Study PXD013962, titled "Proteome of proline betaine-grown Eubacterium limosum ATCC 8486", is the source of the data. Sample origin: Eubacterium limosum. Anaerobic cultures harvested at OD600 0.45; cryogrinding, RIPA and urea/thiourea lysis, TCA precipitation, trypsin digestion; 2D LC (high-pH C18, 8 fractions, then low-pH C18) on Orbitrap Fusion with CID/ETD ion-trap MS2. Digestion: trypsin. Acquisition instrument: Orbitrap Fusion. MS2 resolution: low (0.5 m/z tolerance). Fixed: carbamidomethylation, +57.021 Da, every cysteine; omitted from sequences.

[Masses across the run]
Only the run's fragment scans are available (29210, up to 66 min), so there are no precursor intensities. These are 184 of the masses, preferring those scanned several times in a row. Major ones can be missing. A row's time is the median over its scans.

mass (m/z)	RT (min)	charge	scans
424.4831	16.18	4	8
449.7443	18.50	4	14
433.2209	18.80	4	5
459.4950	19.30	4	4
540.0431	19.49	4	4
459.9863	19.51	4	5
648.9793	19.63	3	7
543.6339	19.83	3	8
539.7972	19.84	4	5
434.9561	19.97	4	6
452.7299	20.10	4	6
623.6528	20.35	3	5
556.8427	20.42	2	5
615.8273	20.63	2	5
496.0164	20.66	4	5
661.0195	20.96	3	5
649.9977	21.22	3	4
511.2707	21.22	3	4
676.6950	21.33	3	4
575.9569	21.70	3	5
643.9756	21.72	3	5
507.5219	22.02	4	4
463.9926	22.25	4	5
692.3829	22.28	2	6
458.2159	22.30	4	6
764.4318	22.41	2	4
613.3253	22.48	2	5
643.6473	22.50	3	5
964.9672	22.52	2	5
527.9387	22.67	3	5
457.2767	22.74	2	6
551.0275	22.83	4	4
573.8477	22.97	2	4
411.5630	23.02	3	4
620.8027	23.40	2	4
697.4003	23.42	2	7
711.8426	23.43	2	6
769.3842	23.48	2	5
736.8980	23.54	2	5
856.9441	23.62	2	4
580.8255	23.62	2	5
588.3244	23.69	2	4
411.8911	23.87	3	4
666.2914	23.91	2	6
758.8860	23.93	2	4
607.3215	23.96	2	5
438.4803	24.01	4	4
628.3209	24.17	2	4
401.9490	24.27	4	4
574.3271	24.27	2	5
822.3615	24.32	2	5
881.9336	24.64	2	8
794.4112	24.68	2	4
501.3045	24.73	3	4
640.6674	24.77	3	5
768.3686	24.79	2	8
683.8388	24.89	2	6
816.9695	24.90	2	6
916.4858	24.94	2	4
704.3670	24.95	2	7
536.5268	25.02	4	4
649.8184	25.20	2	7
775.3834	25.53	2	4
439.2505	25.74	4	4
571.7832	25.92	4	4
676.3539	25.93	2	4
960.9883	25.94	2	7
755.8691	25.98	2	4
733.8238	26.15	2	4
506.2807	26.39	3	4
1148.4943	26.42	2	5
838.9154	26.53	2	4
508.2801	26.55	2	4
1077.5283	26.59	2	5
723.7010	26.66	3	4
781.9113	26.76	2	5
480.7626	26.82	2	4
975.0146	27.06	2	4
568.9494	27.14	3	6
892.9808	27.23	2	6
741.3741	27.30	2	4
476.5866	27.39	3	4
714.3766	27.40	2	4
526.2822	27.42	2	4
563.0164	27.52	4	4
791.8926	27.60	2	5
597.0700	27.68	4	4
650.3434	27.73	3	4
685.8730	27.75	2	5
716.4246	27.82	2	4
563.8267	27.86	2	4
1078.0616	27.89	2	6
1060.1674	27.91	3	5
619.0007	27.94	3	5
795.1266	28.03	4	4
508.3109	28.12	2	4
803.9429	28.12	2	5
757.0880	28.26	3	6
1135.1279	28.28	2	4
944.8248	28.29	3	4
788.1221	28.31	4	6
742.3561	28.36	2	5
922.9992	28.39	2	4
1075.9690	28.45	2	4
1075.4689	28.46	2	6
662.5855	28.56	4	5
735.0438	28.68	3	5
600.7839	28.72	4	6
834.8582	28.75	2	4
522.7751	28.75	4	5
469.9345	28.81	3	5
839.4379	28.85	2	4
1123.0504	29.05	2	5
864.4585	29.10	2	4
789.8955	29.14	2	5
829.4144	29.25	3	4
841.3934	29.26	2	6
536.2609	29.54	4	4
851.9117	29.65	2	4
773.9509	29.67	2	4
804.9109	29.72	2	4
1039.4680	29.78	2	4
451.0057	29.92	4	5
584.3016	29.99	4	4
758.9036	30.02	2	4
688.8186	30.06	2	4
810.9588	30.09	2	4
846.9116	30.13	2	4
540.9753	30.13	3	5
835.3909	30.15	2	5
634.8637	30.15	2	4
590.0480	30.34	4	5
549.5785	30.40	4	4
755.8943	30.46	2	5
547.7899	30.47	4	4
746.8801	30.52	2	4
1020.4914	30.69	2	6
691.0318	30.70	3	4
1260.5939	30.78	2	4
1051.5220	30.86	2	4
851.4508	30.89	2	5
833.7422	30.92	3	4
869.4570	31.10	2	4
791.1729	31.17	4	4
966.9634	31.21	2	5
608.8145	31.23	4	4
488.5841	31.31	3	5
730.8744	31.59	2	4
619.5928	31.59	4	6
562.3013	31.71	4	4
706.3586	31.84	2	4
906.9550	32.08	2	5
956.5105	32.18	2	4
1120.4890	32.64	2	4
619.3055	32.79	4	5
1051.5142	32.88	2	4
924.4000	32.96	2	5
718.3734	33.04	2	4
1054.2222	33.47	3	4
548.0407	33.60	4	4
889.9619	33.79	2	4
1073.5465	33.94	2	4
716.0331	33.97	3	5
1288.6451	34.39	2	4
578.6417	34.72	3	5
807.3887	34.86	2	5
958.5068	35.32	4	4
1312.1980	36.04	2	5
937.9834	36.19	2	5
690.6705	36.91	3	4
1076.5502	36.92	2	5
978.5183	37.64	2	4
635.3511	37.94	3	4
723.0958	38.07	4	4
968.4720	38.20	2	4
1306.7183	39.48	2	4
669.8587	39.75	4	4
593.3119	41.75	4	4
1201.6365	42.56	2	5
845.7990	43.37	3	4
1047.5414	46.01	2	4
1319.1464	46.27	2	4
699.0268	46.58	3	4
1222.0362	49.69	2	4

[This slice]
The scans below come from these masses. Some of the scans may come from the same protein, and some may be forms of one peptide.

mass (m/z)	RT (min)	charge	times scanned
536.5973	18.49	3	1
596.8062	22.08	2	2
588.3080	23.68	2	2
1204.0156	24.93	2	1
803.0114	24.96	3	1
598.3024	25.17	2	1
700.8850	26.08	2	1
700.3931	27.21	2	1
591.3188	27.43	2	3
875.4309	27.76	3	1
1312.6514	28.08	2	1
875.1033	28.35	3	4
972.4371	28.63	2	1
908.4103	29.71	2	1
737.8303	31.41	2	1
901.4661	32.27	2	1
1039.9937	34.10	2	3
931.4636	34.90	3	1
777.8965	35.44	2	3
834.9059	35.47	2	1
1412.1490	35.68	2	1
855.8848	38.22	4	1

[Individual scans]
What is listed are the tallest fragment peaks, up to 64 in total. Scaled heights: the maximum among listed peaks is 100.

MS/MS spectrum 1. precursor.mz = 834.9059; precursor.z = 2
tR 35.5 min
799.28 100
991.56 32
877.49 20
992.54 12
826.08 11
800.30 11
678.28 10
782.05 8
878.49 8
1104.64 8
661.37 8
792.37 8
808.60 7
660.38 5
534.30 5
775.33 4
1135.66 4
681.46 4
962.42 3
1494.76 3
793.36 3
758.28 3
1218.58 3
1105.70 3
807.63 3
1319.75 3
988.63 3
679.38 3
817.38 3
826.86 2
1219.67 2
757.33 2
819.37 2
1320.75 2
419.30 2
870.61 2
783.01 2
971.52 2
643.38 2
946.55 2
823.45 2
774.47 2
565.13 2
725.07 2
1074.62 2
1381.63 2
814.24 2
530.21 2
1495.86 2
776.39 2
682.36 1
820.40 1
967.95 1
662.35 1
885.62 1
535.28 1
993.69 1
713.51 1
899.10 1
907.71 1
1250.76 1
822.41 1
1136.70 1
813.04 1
Match: GYETNINPVFDMLR (confidence 99%)
Peak assignments:
m/z 419.30: y3+
m/z 534.30: y4+
m/z 535.28: y4+ iso1
m/z 660.38: b6-H2O+
m/z 661.37: b6-NH3+
m/z 662.35: b6-NH3+ iso1
m/z 678.28: b6+
m/z 679.38: b6+ iso1
m/z 681.46: y5+
m/z 682.36: y5+ iso1
m/z 775.33: b7-NH3+
m/z 776.39: b7-NH3+ iso1
m/z 792.37: b7+
m/z 793.36: b7+ iso1
m/z 826.08: precursor-H2O++
m/z 877.49: y7+
m/z 878.49: y7+ iso1
m/z 988.63: b9+
m/z 991.56: y8+
m/z 992.54: y8+ iso1
m/z 1104.64: y9+
m/z 1105.70: y9+ iso1
m/z 1135.66: b10+
m/z 1136.70: b10+ iso1
m/z 1218.58: y10+
m/z 1219.67: y10+ iso1
m/z 1319.75: y11+
m/z 1320.75: y11+ iso1
m/z 1494.76: b13+
m/z 1495.86: b13+ iso1

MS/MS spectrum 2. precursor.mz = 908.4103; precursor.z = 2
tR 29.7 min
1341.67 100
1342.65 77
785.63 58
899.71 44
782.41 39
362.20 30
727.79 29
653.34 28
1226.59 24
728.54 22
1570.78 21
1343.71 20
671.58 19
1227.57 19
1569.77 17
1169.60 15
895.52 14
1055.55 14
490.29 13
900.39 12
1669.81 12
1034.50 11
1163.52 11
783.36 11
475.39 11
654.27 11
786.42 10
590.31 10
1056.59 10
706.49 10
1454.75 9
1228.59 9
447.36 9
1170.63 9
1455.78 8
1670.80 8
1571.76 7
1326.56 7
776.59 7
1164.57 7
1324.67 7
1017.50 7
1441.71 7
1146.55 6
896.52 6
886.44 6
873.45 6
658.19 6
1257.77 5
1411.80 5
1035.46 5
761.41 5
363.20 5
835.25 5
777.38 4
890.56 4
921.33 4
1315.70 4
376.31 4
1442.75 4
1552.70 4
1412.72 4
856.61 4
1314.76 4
Match: FVDLN(+0.98)GNCIEYDEVK (confidence 98%)
Peak assignments:
m/z 362.20: b3+
m/z 363.20: b3+ iso1
m/z 447.36: a4+
m/z 475.39: b4+
m/z 490.29: y4+
m/z 590.31: b5+
m/z 653.34: y5+
m/z 654.27: y5+ iso1
m/z 671.58: y11++
m/z 727.79: y12++
m/z 761.41: b7+
m/z 776.59: y13-H2O++
m/z 782.41: y6+
m/z 783.36: y6+ iso1
m/z 785.63: y13++
m/z 895.52: y7+
m/z 896.52: y7+ iso1
m/z 899.71: precursor-H2O++
m/z 921.33: b8+
m/z 1017.50: b9-NH3+
m/z 1034.50: b9+
m/z 1035.46: b9+ iso1
m/z 1055.55: y8+
m/z 1056.59: y8+ iso1
m/z 1146.55: b10-NH3+
m/z 1163.52: b10+
m/z 1164.57: b10+ iso1
m/z 1169.60: y9+
m/z 1170.63: y9+ iso1
m/z 1226.59: y10+
m/z 1227.57: y10+ iso1
m/z 1324.67: y11-NH3+
m/z 1326.56: b11+
m/z 1341.67: y11+
m/z 1342.65: y11+ iso1
m/z 1441.71: b12+
m/z 1442.75: b12+ iso1
m/z 1454.75: y12+
m/z 1455.78: y12+ iso1
m/z 1569.77: y13+
m/z 1570.78: b13+
m/z 1571.76: b13+ iso1
m/z 1669.81: b14+
m/z 1670.80: b14+ iso1

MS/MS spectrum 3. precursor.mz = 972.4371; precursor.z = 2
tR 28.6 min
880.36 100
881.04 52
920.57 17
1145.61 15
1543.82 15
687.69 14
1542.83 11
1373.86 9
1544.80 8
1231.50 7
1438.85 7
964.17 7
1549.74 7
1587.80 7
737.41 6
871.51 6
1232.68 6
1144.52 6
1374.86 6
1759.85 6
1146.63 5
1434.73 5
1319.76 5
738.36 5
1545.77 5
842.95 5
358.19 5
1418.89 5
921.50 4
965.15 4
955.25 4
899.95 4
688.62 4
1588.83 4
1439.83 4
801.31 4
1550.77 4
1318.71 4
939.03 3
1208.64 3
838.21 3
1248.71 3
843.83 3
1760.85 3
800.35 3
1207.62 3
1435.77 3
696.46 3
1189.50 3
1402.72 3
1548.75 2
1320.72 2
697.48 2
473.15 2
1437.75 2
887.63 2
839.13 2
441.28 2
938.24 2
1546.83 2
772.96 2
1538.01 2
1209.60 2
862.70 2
Match: GQPIDDSSPFYTYDPNK (confidence 99%)
Peak assignments:
m/z 358.19: y3+
m/z 473.15: y4+
m/z 696.46: b7-NH3+
m/z 737.41: y6+
m/z 800.35: b8+
m/z 880.36: y15++ or b9-NH3+
m/z 1144.52: y9+
m/z 1189.50: b11-H2O+
m/z 1207.62: b11+
m/z 1231.50: y10+
m/z 1232.68: y10+ iso1
m/z 1318.71: y11+
m/z 1548.75: y13+

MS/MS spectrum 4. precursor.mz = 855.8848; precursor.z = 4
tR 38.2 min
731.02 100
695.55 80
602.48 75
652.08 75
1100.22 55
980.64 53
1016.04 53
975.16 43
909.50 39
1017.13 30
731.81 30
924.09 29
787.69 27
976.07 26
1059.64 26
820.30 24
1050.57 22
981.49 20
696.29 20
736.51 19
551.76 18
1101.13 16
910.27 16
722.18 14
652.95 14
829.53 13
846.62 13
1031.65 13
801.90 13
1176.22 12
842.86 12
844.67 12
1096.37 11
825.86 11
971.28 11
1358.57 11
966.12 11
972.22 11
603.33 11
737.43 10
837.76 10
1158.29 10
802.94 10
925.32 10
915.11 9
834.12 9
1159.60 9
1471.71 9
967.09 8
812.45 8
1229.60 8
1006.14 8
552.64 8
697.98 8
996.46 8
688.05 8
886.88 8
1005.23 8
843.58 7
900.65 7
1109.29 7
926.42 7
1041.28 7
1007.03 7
Match: MGSEGFNFNSSAEIMDEIASVTPSYAGVSHER isolated at M+1 (confidence 90%)
Peak assignments:
m/z 551.76: y10++
m/z 602.48: y11++
m/z 652.08: y12++
m/z 688.05: y19+++
m/z 695.55: y13++
m/z 731.02: y14++ or y20+++
m/z 787.69: y15++
m/z 909.50: y17++
m/z 915.11: b17-H2O++
m/z 924.09: b17++
m/z 975.16: y18++
m/z 980.64: b18++
m/z 1006.14: y28+++
m/z 1016.04: b19++
m/z 1031.65: y19++
m/z 1050.57: b20-H2O++
m/z 1059.64: b20++
m/z 1096.37: y20++
m/z 1100.22: b21-H2O++
m/z 1109.29: b21++
m/z 1158.29: b11+
m/z 1159.60: b22++
m/z 1229.60: b12+
m/z 1358.57: b13+
m/z 1471.71: b14+

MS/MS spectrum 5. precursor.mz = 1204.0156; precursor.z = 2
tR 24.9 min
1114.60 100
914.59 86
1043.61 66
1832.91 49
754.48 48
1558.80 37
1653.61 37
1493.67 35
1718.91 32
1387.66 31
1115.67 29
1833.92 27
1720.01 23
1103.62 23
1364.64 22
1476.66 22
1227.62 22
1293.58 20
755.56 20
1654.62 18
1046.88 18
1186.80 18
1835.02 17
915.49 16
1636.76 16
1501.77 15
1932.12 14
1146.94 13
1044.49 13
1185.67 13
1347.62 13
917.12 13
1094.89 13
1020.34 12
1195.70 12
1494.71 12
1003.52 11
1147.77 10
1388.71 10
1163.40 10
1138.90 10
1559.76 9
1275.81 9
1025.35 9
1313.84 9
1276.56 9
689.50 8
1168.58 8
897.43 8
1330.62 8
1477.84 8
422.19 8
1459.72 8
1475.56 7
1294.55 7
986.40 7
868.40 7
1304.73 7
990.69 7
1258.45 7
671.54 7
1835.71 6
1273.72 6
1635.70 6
Match: NSNCVNCGNCIAECPTGALAPK (confidence 99%)
Peak assignments:
m/z 671.54: b6-H2O+
m/z 689.50: b6+
m/z 754.48: y8+
m/z 755.56: y8+ iso1
m/z 914.59: y9+
m/z 915.49: y9+ iso1
m/z 917.12: y17++
m/z 1003.52: b9-NH3+
m/z 1020.34: b9+
m/z 1043.61: y10+
m/z 1044.49: y10+ iso1
m/z 1046.88: y19++
m/z 1103.62: y20++
m/z 1114.60: y11+
m/z 1115.67: y11+ iso1
m/z 1163.40: b10-NH3+
m/z 1227.62: y12+
m/z 1293.58: b11+
m/z 1294.55: b11+ iso1
m/z 1347.62: b12-NH3+
m/z 1364.64: b12+
m/z 1387.66: y13+
m/z 1388.71: y13+ iso1
m/z 1475.56: b13-H2O+
m/z 1476.66: b13-NH3+
m/z 1477.84: b13-NH3+ iso1
m/z 1493.67: b13+
m/z 1494.71: b13+ iso1
m/z 1501.77: y14+
m/z 1558.80: y15+
m/z 1559.76: y15+ iso1
m/z 1635.70: b14-H2O+
m/z 1653.61: b14+
m/z 1654.62: b14+ iso1
m/z 1718.91: y16+
m/z 1720.01: y16+ iso1
m/z 1832.91: y17+
m/z 1833.92: y17+ iso1
m/z 1932.12: y18+

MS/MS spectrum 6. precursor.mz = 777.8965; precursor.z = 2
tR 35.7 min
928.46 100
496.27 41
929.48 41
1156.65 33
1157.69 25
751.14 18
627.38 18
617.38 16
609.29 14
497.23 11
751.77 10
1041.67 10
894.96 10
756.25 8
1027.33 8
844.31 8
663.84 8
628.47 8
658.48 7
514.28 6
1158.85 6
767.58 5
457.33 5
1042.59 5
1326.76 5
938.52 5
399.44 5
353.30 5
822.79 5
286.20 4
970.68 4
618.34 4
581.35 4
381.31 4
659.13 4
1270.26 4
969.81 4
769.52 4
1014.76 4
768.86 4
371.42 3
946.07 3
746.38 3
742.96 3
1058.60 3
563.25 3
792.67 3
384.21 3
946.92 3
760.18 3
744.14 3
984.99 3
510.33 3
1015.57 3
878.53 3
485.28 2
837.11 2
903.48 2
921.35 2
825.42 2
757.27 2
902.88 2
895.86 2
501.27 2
Match: EVGIDIPTLCYFK (confidence 99%)
Peak assignments:
m/z 286.20: b3+
m/z 381.31: b4-H2O+
m/z 399.44: b4+
m/z 457.33: y3+
m/z 496.27: b5-H2O+
m/z 497.23: b5-H2O+ iso1
m/z 514.28: b5+
m/z 609.29: b6-H2O+
m/z 617.38: y4+
m/z 618.34: y4+ iso1
m/z 627.38: b6+
m/z 628.47: b6+ iso1
m/z 825.42: b8+
m/z 928.46: y7+
m/z 929.48: y7+ iso1
m/z 938.52: b9+
m/z 1041.67: y8+
m/z 1042.59: y8+ iso1
m/z 1156.65: y9+
m/z 1157.69: y9+ iso1
m/z 1326.76: y11+

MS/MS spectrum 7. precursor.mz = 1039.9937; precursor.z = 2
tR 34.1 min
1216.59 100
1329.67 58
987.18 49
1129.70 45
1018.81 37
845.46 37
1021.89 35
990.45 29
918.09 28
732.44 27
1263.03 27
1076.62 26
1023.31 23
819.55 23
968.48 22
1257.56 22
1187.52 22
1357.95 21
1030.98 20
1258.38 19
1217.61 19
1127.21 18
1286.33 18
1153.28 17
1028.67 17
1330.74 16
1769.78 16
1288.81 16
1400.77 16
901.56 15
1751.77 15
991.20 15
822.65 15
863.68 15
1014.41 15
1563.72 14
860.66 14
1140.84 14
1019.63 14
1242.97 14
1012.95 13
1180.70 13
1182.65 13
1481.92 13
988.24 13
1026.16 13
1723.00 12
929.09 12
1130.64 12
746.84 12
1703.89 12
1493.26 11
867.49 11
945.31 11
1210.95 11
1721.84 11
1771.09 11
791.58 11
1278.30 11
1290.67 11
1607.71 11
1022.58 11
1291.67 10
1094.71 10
Match: IMLGTYALSSGYYDAYYK (confidence 99%)
Peak assignments:
m/z 732.44: b7-H2O+
m/z 822.65: y6+
m/z 845.46: b8-H2O+
m/z 863.68: b8+
m/z 918.09: y16++
m/z 968.48: y7-NH3+
m/z 1030.98: precursor-H2O++
m/z 1076.62: b11-H2O+
m/z 1094.71: b11+
m/z 1129.70: y9+
m/z 1130.64: y9+ iso1
m/z 1216.59: y10+
m/z 1217.61: y10+ iso1
m/z 1257.56: b12+
m/z 1258.38: b12+ iso1
m/z 1329.67: y11+
m/z 1330.74: y11+ iso1
m/z 1400.77: y12+
m/z 1563.72: y13+
m/z 1721.84: y15+
m/z 1723.00: y15+ iso1
m/z 1751.77: b16-H2O+
m/z 1769.78: b16+

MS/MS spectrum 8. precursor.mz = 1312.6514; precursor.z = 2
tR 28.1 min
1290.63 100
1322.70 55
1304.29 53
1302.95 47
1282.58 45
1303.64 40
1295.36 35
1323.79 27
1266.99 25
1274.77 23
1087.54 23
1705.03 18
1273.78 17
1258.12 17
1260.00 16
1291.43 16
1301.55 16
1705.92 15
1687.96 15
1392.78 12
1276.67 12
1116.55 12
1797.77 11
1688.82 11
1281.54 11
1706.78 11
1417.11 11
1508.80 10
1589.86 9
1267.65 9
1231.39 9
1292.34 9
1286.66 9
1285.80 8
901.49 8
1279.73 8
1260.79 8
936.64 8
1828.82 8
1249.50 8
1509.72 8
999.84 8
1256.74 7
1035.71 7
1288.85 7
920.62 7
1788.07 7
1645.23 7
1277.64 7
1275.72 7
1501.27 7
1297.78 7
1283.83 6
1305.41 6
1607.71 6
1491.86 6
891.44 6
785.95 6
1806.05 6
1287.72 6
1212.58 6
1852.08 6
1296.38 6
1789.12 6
Match: RLETACSTPVGEGMVVYTNNAVVR isolated at M+1 (confidence 90%)
Peak assignments:
m/z 891.44: a8+
m/z 901.49: b8-H2O+
m/z 936.64: y8+
m/z 1035.71: y9+
m/z 1087.54: a10+
m/z 1283.83: b12-H2O+
m/z 1301.55: b12+
m/z 1302.95: precursor-H2O++
m/z 1322.70: y12+
m/z 1323.79: y12+ iso1
m/z 1491.86: y14-NH3+
m/z 1508.80: y14+
m/z 1509.72: y14+ iso1
m/z 1589.86: y15-H2O+
m/z 1607.71: y15+
m/z 1687.96: b16+
m/z 1688.82: b16+ iso1
m/z 1705.03: y16+
m/z 1705.92: y16+ iso1
m/z 1788.07: y17-H2O+
m/z 1789.12: y17-H2O+ iso1
m/z 1806.05: y17+

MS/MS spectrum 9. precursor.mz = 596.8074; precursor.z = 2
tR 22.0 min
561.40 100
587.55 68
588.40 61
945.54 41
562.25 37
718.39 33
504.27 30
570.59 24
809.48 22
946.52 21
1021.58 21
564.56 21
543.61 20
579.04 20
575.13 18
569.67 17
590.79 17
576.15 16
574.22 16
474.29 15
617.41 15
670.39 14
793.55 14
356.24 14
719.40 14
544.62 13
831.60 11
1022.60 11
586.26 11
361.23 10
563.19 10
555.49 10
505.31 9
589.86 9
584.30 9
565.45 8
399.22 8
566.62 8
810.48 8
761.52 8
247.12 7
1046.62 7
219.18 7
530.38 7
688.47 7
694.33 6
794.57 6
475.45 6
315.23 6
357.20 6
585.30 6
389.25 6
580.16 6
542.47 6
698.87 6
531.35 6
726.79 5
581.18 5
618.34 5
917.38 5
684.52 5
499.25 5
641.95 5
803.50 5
Match: M(+15.99)VNLTIDNQK isolated at M+1 (confidence 99%)
Peak assignments:
m/z 219.18: a2+
m/z 247.12: b2+
m/z 361.23: b3+
m/z 389.25: y3+
m/z 474.29: b4+
m/z 475.45: b4+ iso1
m/z 504.27: y4+
m/z 505.31: y4+ iso1
m/z 587.55: precursor-H2O++
m/z 617.41: y5+
m/z 618.34: y5+ iso1
m/z 670.39: b6-H2O+
m/z 688.47: b6+
m/z 718.39: y6+
m/z 719.40: y6+ iso1
m/z 803.50: b7+
m/z 831.60: y7+
m/z 917.38: b8+
m/z 945.54: y8+
m/z 946.52: y8+ iso1

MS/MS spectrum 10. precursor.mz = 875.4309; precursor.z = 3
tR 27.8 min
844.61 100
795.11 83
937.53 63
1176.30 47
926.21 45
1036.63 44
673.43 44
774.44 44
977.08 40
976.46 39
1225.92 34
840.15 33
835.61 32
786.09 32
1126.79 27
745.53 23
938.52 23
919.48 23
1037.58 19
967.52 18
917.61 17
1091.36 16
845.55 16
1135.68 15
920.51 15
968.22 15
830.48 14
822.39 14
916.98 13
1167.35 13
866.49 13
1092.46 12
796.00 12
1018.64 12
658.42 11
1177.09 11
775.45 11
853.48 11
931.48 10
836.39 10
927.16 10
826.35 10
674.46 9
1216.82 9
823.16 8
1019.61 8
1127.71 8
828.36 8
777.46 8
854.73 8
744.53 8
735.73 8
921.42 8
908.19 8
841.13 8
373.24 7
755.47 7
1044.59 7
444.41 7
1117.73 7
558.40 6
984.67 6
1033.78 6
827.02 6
Match: RLETACSTPVGEGMVVYTN(+0.98)NAVVR (confidence 60%); else RLETACSTPVGEGMVVYTNN(+0.98)AVVR (confidence 35%)
Same sequence; the site is what is uncertain.
Peak assignments under the best match:
m/z 373.24: y3+
m/z 444.41: y4+
m/z 558.40: y5+
m/z 673.43: y6+
m/z 674.46: y6+ iso1
m/z 745.53: b14++
m/z 755.47: y14++
m/z 774.44: y7+
m/z 775.45: y7+ iso1
m/z 786.09: b15-H2O++
m/z 795.11: b15++
m/z 835.61: b16-H2O++
m/z 844.61: b16++
m/z 853.48: y16++
m/z 916.98: b17-H2O++
m/z 919.48: b8+
m/z 926.21: b17++
m/z 937.53: y8+
m/z 938.52: y8+ iso1
m/z 967.52: b18-H2O++
m/z 976.46: b18++
m/z 1018.64: y19-H2O++ or y9-H2O+
m/z 1036.63: y9+
m/z 1037.58: y9+ iso1
m/z 1091.36: b20++
m/z 1126.79: b21++
m/z 1135.68: y10+
m/z 1167.35: b22-H2O++
m/z 1176.30: b22++
m/z 1216.82: b23-H2O++
m/z 1225.92: b23++

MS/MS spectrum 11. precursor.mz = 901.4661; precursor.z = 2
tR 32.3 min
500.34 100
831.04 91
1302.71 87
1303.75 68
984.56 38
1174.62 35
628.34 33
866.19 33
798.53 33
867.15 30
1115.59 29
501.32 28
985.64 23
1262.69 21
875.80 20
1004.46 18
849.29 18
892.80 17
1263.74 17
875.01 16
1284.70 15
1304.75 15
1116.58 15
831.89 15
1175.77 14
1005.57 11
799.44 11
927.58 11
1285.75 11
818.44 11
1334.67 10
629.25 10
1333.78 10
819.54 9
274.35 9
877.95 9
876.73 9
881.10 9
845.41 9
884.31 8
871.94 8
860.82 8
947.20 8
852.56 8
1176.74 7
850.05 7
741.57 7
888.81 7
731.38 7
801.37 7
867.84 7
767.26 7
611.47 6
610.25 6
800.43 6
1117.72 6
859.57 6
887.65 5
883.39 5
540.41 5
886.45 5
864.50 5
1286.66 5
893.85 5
Match: IGVAQAFMGEGLQPEVR (confidence 99%)
Peak assignments:
m/z 274.35: y2+
m/z 500.34: y4+
m/z 501.32: y4+ iso1
m/z 540.41: b6+
m/z 611.47: y5-NH3+
m/z 628.34: y5+
m/z 629.25: y5+ iso1
m/z 731.38: y13++
m/z 741.57: y6+
m/z 798.53: y7+
m/z 799.44: y7+ iso1
m/z 801.37: b8-NH3+
m/z 818.44: b8+
m/z 892.80: precursor-H2O++
m/z 927.58: y8+
m/z 984.56: y9+
m/z 985.64: y9+ iso1
m/z 1004.46: b10+
m/z 1005.57: b10+ iso1
m/z 1115.59: y10+
m/z 1116.58: y10+ iso1
m/z 1174.62: b12+
m/z 1175.77: b12+ iso1
m/z 1262.69: y11+
m/z 1263.74: y11+ iso1
m/z 1284.70: b13-H2O+
m/z 1285.75: b13-H2O+ iso1
m/z 1302.71: b13+
m/z 1303.75: b13+ iso1
m/z 1333.78: y12+

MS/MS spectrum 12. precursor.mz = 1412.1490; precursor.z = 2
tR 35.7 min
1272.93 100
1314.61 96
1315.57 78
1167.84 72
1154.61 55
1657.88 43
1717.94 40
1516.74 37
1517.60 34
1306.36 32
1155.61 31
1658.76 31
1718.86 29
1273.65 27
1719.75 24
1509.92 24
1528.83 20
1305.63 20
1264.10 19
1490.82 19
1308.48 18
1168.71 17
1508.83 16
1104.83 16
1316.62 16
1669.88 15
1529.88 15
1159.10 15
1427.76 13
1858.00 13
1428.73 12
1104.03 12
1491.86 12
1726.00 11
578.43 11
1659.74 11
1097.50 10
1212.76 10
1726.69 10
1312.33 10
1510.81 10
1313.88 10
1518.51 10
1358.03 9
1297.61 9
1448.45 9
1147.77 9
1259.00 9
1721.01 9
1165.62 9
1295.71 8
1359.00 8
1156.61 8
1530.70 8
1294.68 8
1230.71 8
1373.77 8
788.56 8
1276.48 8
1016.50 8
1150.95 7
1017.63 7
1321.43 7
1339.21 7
Match: FMPLPYTDTVETICPYCGVGCTLK isolated at M+1 (confidence 90%)
Peak assignments:
m/z 578.43: y5+
m/z 1147.77: b10-H2O+
m/z 1154.61: y10+
m/z 1155.61: y10+ iso1
m/z 1165.62: b10+
m/z 1167.84: y20++
m/z 1272.93: y22++
m/z 1276.48: b11-H2O+
m/z 1294.68: b11+
m/z 1297.61: y11-NH3+
m/z 1314.61: y11+
m/z 1315.57: y11+ iso1
m/z 1427.76: y12+
m/z 1428.73: y12+ iso1
m/z 1490.82: b13-H2O+
m/z 1491.86: b13-H2O+ iso1
m/z 1508.83: b13+
m/z 1528.83: y13+
m/z 1529.88: y13+ iso1
m/z 1657.88: y14+
m/z 1658.76: y14+ iso1
m/z 1858.00: y16+

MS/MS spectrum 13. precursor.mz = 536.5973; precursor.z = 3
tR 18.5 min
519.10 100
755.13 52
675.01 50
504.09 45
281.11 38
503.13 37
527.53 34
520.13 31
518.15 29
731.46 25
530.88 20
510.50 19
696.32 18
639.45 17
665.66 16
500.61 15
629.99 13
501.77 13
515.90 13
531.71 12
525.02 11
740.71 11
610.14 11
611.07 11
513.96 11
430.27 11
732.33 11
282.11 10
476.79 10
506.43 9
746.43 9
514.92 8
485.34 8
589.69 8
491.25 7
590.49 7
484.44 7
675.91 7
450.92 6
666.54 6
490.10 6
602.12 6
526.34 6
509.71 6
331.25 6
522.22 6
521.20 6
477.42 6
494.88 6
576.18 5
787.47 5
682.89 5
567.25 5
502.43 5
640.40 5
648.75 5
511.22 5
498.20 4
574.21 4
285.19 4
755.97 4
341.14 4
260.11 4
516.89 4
Match: VCEHLQCNHVLAK (confidence 99%)
Peak assignments:
m/z 260.11: b2+
m/z 281.11: y7+++
m/z 331.25: y3+
m/z 430.27: y4+
m/z 485.34: y8++
m/z 526.34: b4+
m/z 530.88: precursor-H2O+++
m/z 567.25: y5+
m/z 589.69: b9++
m/z 639.45: b10++ or b5+
m/z 675.01: y11++
m/z 696.32: b11++
m/z 731.46: b12++
m/z 755.13: y12++

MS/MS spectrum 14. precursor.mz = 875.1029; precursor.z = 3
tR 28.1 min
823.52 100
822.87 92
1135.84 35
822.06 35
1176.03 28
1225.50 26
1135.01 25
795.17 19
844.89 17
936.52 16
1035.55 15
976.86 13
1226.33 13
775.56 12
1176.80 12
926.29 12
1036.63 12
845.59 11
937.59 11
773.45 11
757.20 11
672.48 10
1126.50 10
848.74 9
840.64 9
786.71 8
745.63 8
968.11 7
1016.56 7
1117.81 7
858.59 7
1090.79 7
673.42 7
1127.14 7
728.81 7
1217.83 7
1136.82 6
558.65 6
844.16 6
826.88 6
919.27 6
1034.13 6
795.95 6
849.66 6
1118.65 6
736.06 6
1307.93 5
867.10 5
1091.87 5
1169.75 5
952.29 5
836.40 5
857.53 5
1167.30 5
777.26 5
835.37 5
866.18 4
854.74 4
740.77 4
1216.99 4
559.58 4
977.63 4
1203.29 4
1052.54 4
Match: RLETACSTPVGEGMVVYTNNAVVR (confidence 99%)
Peak assignments:
m/z 672.48: y6+
m/z 773.45: y7+
m/z 795.17: b15++
m/z 844.89: b16++
m/z 926.29: b17++
m/z 936.52: y8+
m/z 937.59: y8+ iso1
m/z 976.86: b18++
m/z 1016.56: b9+
m/z 1035.55: y9+
m/z 1036.63: y9+ iso1
m/z 1126.50: b21++
m/z 1176.03: b22++

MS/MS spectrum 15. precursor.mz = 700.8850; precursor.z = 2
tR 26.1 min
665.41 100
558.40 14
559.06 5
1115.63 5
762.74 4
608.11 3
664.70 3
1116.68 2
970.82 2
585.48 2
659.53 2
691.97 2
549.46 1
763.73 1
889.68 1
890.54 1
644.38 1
Match: VSVPEGTTILN(+0.98)AAK (confidence 50%)
Peak assignments:
m/z 558.40: y11++
m/z 608.11: y12++
m/z 1115.63: y11+
m/z 1116.68: y11+ iso1

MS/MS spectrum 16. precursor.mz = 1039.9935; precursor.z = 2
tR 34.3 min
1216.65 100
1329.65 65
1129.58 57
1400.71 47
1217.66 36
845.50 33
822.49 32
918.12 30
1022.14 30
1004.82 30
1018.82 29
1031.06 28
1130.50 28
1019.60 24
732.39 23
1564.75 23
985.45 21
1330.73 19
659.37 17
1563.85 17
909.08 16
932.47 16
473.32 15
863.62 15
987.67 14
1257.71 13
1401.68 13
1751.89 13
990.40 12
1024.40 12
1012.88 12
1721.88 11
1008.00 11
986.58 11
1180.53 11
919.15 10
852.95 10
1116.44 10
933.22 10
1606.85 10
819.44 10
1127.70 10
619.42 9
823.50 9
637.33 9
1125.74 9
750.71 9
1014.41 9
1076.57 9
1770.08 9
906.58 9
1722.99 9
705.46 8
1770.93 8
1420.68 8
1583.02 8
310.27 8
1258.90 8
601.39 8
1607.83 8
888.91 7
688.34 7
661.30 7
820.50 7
The same precursor as scan 7 and at about the same time. Recurring here: that scan's y6+, y9+, y10+, y11+, y12+, y13+, y15+ and y16++.
Match: IMLGTYALSSGYYDAYYK (confidence 99%)
Peak assignments:
m/z 310.27: y2+
m/z 473.32: y3+
m/z 659.37: y5+
m/z 661.30: b6-H2O+
m/z 732.39: b7-H2O+
m/z 822.49: y6+
m/z 823.50: y6+ iso1
m/z 845.50: b8-H2O+
m/z 863.62: b8+
m/z 918.12: y16++
m/z 985.45: y7+
m/z 986.58: y7+ iso1
m/z 1031.06: precursor-H2O++
m/z 1076.57: b11-H2O+
m/z 1129.58: y9+
m/z 1130.50: y9+ iso1
m/z 1216.65: y10+
m/z 1217.66: y10+ iso1
m/z 1257.71: b12+
m/z 1258.90: b12+ iso1
m/z 1329.65: y11+
m/z 1330.73: y11+ iso1
m/z 1400.71: y12+
m/z 1401.68: y12+ iso1
m/z 1420.68: b13+
m/z 1563.85: y13+
m/z 1606.85: b15+
m/z 1607.83: b15+ iso1
m/z 1721.88: y15+
m/z 1722.99: y15+ iso1
m/z 1751.89: b16-H2O+

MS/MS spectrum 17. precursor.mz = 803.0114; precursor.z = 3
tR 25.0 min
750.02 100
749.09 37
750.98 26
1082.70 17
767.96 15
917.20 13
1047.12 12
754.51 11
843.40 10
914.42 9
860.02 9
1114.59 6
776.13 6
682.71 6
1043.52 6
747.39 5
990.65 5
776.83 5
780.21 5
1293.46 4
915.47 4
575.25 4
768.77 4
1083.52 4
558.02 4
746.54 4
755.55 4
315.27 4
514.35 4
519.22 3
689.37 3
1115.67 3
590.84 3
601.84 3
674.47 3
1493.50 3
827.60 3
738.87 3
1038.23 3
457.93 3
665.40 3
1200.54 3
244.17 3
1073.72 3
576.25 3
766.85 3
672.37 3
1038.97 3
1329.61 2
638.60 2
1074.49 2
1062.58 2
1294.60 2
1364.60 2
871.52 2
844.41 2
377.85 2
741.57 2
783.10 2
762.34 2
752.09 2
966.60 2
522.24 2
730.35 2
Same neutral mass as scan 5, in a different charge state and at about the same time. The peaks in common include scan 5's b11+, b12+, b13+, y8+, y9+, y10+, y11+ and y17++.
Match: NSNCVNCGNCIAECPTGALAPK (confidence 99%)
Peak assignments:
m/z 244.17: y2+
m/z 315.27: y3+
m/z 377.85: y8++
m/z 457.93: y9++
m/z 558.02: y11++
m/z 575.25: b5+
m/z 682.71: b12++
m/z 689.37: b6+
m/z 747.39: b13++
m/z 754.51: y8+
m/z 755.55: y8+ iso1
m/z 860.02: y16++
m/z 914.42: y9+
m/z 915.47: y9+ iso1
m/z 917.20: y17++
m/z 1043.52: y10+
m/z 1047.12: b19++
m/z 1082.70: b20++
m/z 1114.59: y11+
m/z 1115.67: y11+ iso1
m/z 1293.46: b11+
m/z 1294.60: b11+ iso1
m/z 1364.60: b12+
m/z 1493.50: b13+

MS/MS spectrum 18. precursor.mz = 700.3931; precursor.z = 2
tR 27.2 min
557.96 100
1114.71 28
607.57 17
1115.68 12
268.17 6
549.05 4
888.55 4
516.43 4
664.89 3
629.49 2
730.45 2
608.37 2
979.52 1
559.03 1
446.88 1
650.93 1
Match: VSVPEGTTILNAAK (confidence 99%)
Peak assignments:
m/z 268.17: b3-H2O+
m/z 516.43: y5+
m/z 549.05: y11-H2O++
m/z 557.96: y11++
m/z 607.57: y12++
m/z 629.49: y6+
m/z 888.55: y9+
m/z 1114.71: y11+
m/z 1115.68: y11+ iso1

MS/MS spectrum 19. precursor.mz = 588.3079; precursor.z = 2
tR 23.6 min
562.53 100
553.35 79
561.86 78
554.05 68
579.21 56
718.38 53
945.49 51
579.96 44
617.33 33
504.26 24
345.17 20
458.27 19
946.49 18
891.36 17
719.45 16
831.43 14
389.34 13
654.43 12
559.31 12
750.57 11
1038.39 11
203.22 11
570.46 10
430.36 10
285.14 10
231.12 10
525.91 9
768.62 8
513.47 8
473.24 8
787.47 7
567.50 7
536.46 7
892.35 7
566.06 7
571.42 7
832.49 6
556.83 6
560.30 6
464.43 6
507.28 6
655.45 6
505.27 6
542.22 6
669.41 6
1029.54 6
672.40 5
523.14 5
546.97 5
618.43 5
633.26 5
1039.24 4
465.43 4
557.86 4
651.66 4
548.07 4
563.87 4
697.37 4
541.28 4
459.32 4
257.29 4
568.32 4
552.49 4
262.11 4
Match: MVNLTIDNQK (confidence 99%)
Peak assignments:
m/z 203.22: a2+
m/z 231.12: b2+
m/z 345.17: b3+
m/z 389.34: y3+
m/z 430.36: a4+
m/z 458.27: b4+
m/z 459.32: b4+ iso1
m/z 473.24: y8++
m/z 504.26: y4+
m/z 505.27: y4+ iso1
m/z 541.28: b5-H2O+
m/z 542.22: b5-NH3+
m/z 559.31: b5+
m/z 579.21: precursor-H2O++
m/z 617.33: y5+
m/z 618.43: y5+ iso1
m/z 654.43: b6-H2O+
m/z 672.40: b6+
m/z 718.38: y6+
m/z 719.45: y6+ iso1
m/z 787.47: b7+
m/z 831.43: y7+
m/z 832.49: y7+ iso1
m/z 945.49: y8+
m/z 946.49: y8+ iso1
m/z 1029.54: b9+

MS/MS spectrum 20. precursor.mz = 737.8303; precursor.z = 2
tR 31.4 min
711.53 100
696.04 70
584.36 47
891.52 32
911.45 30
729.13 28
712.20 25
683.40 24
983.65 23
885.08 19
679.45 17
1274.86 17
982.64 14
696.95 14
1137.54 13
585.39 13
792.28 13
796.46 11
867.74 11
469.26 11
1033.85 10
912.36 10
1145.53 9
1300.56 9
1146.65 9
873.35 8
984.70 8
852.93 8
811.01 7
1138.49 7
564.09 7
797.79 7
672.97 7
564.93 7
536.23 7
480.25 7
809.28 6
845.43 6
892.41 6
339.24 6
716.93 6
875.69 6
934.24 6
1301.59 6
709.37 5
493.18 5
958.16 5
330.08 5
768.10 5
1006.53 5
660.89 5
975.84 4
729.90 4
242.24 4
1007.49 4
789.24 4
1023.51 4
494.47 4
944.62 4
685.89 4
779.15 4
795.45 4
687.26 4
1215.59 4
Match: AEEYADLVDMYR (confidence 99%)
Peak assignments:
m/z 330.08: b3+
m/z 469.26: y3+
m/z 493.18: b4+
m/z 536.23: a5+
m/z 584.36: y4+
m/z 585.39: y4+ iso1
m/z 679.45: b6+
m/z 683.40: y5+
m/z 729.13: precursor-H2O++
m/z 792.28: b7+
m/z 796.46: y6+
m/z 891.52: b8+
m/z 892.41: b8+ iso1
m/z 911.45: y7+
m/z 912.36: y7+ iso1
m/z 982.64: y8+
m/z 1006.53: b9+
m/z 1137.54: b10+
m/z 1138.49: b10+ iso1
m/z 1145.53: y9+
m/z 1146.65: y9+ iso1
m/z 1300.56: b11+
m/z 1301.59: b11+ iso1

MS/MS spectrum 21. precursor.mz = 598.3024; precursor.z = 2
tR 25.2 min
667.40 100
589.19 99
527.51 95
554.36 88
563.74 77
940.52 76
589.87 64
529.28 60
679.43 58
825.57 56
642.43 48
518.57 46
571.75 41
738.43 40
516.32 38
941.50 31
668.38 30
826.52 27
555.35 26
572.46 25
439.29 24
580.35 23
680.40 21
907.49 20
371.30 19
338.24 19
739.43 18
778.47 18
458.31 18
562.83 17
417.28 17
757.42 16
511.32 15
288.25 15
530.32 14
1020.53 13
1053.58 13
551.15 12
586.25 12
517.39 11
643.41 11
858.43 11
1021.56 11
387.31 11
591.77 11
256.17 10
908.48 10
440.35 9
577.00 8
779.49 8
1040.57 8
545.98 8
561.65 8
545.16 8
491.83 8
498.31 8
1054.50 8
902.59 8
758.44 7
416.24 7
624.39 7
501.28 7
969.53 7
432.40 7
Match: AAIDSAIDTYR (confidence 99%)
Peak assignments:
m/z 256.17: b3+
m/z 338.24: y2+
m/z 371.30: b4+
m/z 439.29: y3+
m/z 440.35: y3+ iso1
m/z 458.31: b5+
m/z 501.28: a6+
m/z 511.32: b6-H2O+
m/z 527.51: y9++
m/z 529.28: b6+
m/z 530.32: b6+ iso1
m/z 554.36: y4+
m/z 555.35: y4+ iso1
m/z 562.83: y10++
m/z 589.19: precursor-H2O++
m/z 624.39: b7-H2O+
m/z 642.43: b7+
m/z 643.41: b7+ iso1
m/z 667.40: y5+
m/z 668.38: y5+ iso1
m/z 738.43: y6+
m/z 757.42: b8+
m/z 758.44: b8+ iso1
m/z 825.57: y7+
m/z 826.52: y7+ iso1
m/z 858.43: b9+
m/z 940.52: y8+
m/z 941.50: y8+ iso1
m/z 1053.58: y9+
m/z 1054.50: y9+ iso1

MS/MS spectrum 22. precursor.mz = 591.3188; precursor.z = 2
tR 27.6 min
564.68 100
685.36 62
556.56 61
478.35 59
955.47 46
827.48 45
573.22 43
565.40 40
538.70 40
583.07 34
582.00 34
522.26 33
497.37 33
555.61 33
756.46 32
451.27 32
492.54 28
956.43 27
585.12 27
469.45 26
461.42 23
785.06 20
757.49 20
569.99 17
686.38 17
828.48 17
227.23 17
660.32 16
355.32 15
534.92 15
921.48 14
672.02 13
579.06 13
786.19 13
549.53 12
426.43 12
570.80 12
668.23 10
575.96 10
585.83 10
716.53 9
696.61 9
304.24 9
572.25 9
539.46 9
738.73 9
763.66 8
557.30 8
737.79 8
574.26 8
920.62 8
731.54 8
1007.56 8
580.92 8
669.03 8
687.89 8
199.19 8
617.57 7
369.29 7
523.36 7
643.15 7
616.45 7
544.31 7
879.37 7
Match: ILQAAYAFER (confidence 99%)
Peak assignments:
m/z 199.19: a2+
m/z 227.23: b2+
m/z 304.24: y2+
m/z 355.32: b3+
m/z 426.43: b4+
m/z 451.27: y3+
m/z 469.45: y8-H2O++ or a5+
m/z 478.35: y8++
m/z 497.37: b5+
m/z 522.26: y4+
m/z 523.36: y4+ iso1
m/z 534.92: y9++
m/z 660.32: b6+
m/z 685.36: y5+
m/z 686.38: y5+ iso1
m/z 731.54: b7+
m/z 756.46: y6+
m/z 757.49: y6+ iso1
m/z 827.48: y7+
m/z 828.48: y7+ iso1
m/z 955.47: y8+
m/z 956.43: y8+ iso1
m/z 1007.56: b9+

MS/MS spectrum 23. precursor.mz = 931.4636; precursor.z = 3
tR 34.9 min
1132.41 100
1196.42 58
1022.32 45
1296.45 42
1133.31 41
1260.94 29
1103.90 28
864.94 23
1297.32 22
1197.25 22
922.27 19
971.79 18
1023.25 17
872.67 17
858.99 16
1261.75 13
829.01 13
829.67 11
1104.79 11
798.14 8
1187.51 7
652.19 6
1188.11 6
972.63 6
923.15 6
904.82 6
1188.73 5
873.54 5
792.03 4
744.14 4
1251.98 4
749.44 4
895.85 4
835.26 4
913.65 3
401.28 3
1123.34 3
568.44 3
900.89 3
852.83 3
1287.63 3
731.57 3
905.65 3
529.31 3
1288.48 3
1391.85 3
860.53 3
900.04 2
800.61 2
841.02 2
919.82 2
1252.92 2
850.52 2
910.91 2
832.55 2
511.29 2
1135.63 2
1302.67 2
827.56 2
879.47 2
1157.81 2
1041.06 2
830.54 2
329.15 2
Match: SLAEQGYTVVSGLALGCDTAAHLGCLK isolated at M+1 (confidence 90%)
Peak assignments:
m/z 401.28: b4+
m/z 511.29: b5-H2O+
m/z 529.31: b5+
m/z 744.14: y14++
m/z 749.44: b7+
m/z 800.61: y15++
m/z 829.01: y16++
m/z 850.52: b8+
m/z 872.67: y17++
m/z 922.27: y18++
m/z 971.79: y19++
m/z 1022.32: y20++
m/z 1103.90: y21++
m/z 1132.41: y22++
m/z 1135.63: b11+
m/z 1196.42: y23++
m/z 1260.94: y24++
m/z 1296.45: y25++
m/z 1302.67: y12+

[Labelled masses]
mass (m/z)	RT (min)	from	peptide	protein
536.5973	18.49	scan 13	VCEHLQCNHVLAK	Formate dehydrogenase subunit alpha (A0AAC9QV84)
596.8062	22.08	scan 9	M(+15.99)VNLTIDNQK isolated at M+1	Formate dehydrogenase subunit alpha (A0AAC9QV84)
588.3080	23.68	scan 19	MVNLTIDNQK	Formate dehydrogenase subunit alpha (A0AAC9QV84)
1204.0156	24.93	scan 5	NSNCVNCGNCIAECPTGALAPK	Formate dehydrogenase subunit alpha (A0AAC9QV84)
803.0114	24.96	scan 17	NSNCVNCGNCIAECPTGALAPK	Formate dehydrogenase subunit alpha (A0AAC9QV84)
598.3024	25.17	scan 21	AAIDSAIDTYR	gatA
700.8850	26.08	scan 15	VSVPEGTTILN(+0.98)AAK (only a guess)	Formate dehydrogenase subunit alpha (A0AAC9QV84), if the peptide is right
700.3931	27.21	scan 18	VSVPEGTTILNAAK	Formate dehydrogenase subunit alpha (A0AAC9QV84)
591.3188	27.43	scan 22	ILQAAYAFER	gatA
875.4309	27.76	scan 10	RLETACSTPVGEGMVVYTN(+0.98)NAVVR (site uncertain)	Formate dehydrogenase subunit alpha (A0AAC9QV84)
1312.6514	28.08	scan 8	RLETACSTPVGEGMVVYTNNAVVR isolated at M+1	Formate dehydrogenase subunit alpha (A0AAC9QV84)
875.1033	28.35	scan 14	RLETACSTPVGEGMVVYTNNAVVR	Formate dehydrogenase subunit alpha (A0AAC9QV84)
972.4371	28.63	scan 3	GQPIDDSSPFYTYDPNK	Formate dehydrogenase subunit alpha (A0AAC9QV84)
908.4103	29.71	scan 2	FVDLN(+0.98)GNCIEYDEVK	Formate dehydrogenase subunit alpha (A0AAC9QV84)
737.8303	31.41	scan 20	AEEYADLVDMYR	gatA
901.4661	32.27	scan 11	IGVAQAFMGEGLQPEVR	gatA
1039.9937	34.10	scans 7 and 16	IMLGTYALSSGYYDAYYK	gatA
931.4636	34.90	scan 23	SLAEQGYTVVSGLALGCDTAAHLGCLK isolated at M+1	DNA processing protein DprA (A0AAC9W421)
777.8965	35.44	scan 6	EVGIDIPTLCYFK	Formate dehydrogenase subunit alpha (A0AAC9QV84)
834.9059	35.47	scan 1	GYETNINPVFDMLR	Formate dehydrogenase subunit alpha (A0AAC9QV84)
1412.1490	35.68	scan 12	FMPLPYTDTVETICPYCGVGCTLK isolated at M+1	Formate dehydrogenase subunit alpha (A0AAC9QV84)
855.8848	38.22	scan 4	MGSEGFNFNSSAEIMDEIASVTPSYAGVSHER isolated at M+1	Formate dehydrogenase subunit alpha (A0AAC9QV84)

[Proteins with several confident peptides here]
- Scans 1, 2, 3, 4, 5, 6, 8, 9, 10, 12, 13, 14, 17, 18 and 19: 11 peptides of Formate dehydrogenase subunit alpha (B2M23_12645, A0AAC9QV84). These scans cover residues 1-37, 57-80, 109-123, 132-148, 158-170, 174-187, 191-212, 214-237 and 699-730 of its 895 residues. Scan 15 may belong here too.
- Scans 7, 11, 16, 20, 21 and 22: 5 peptides of Glutamyl-tRNA(Gln) amidotransferase subunit A (gatA, A0AAC9QVC8). These scans cover residues 261-288, 333-344, 359-376 and 466-475 of its 487 residues.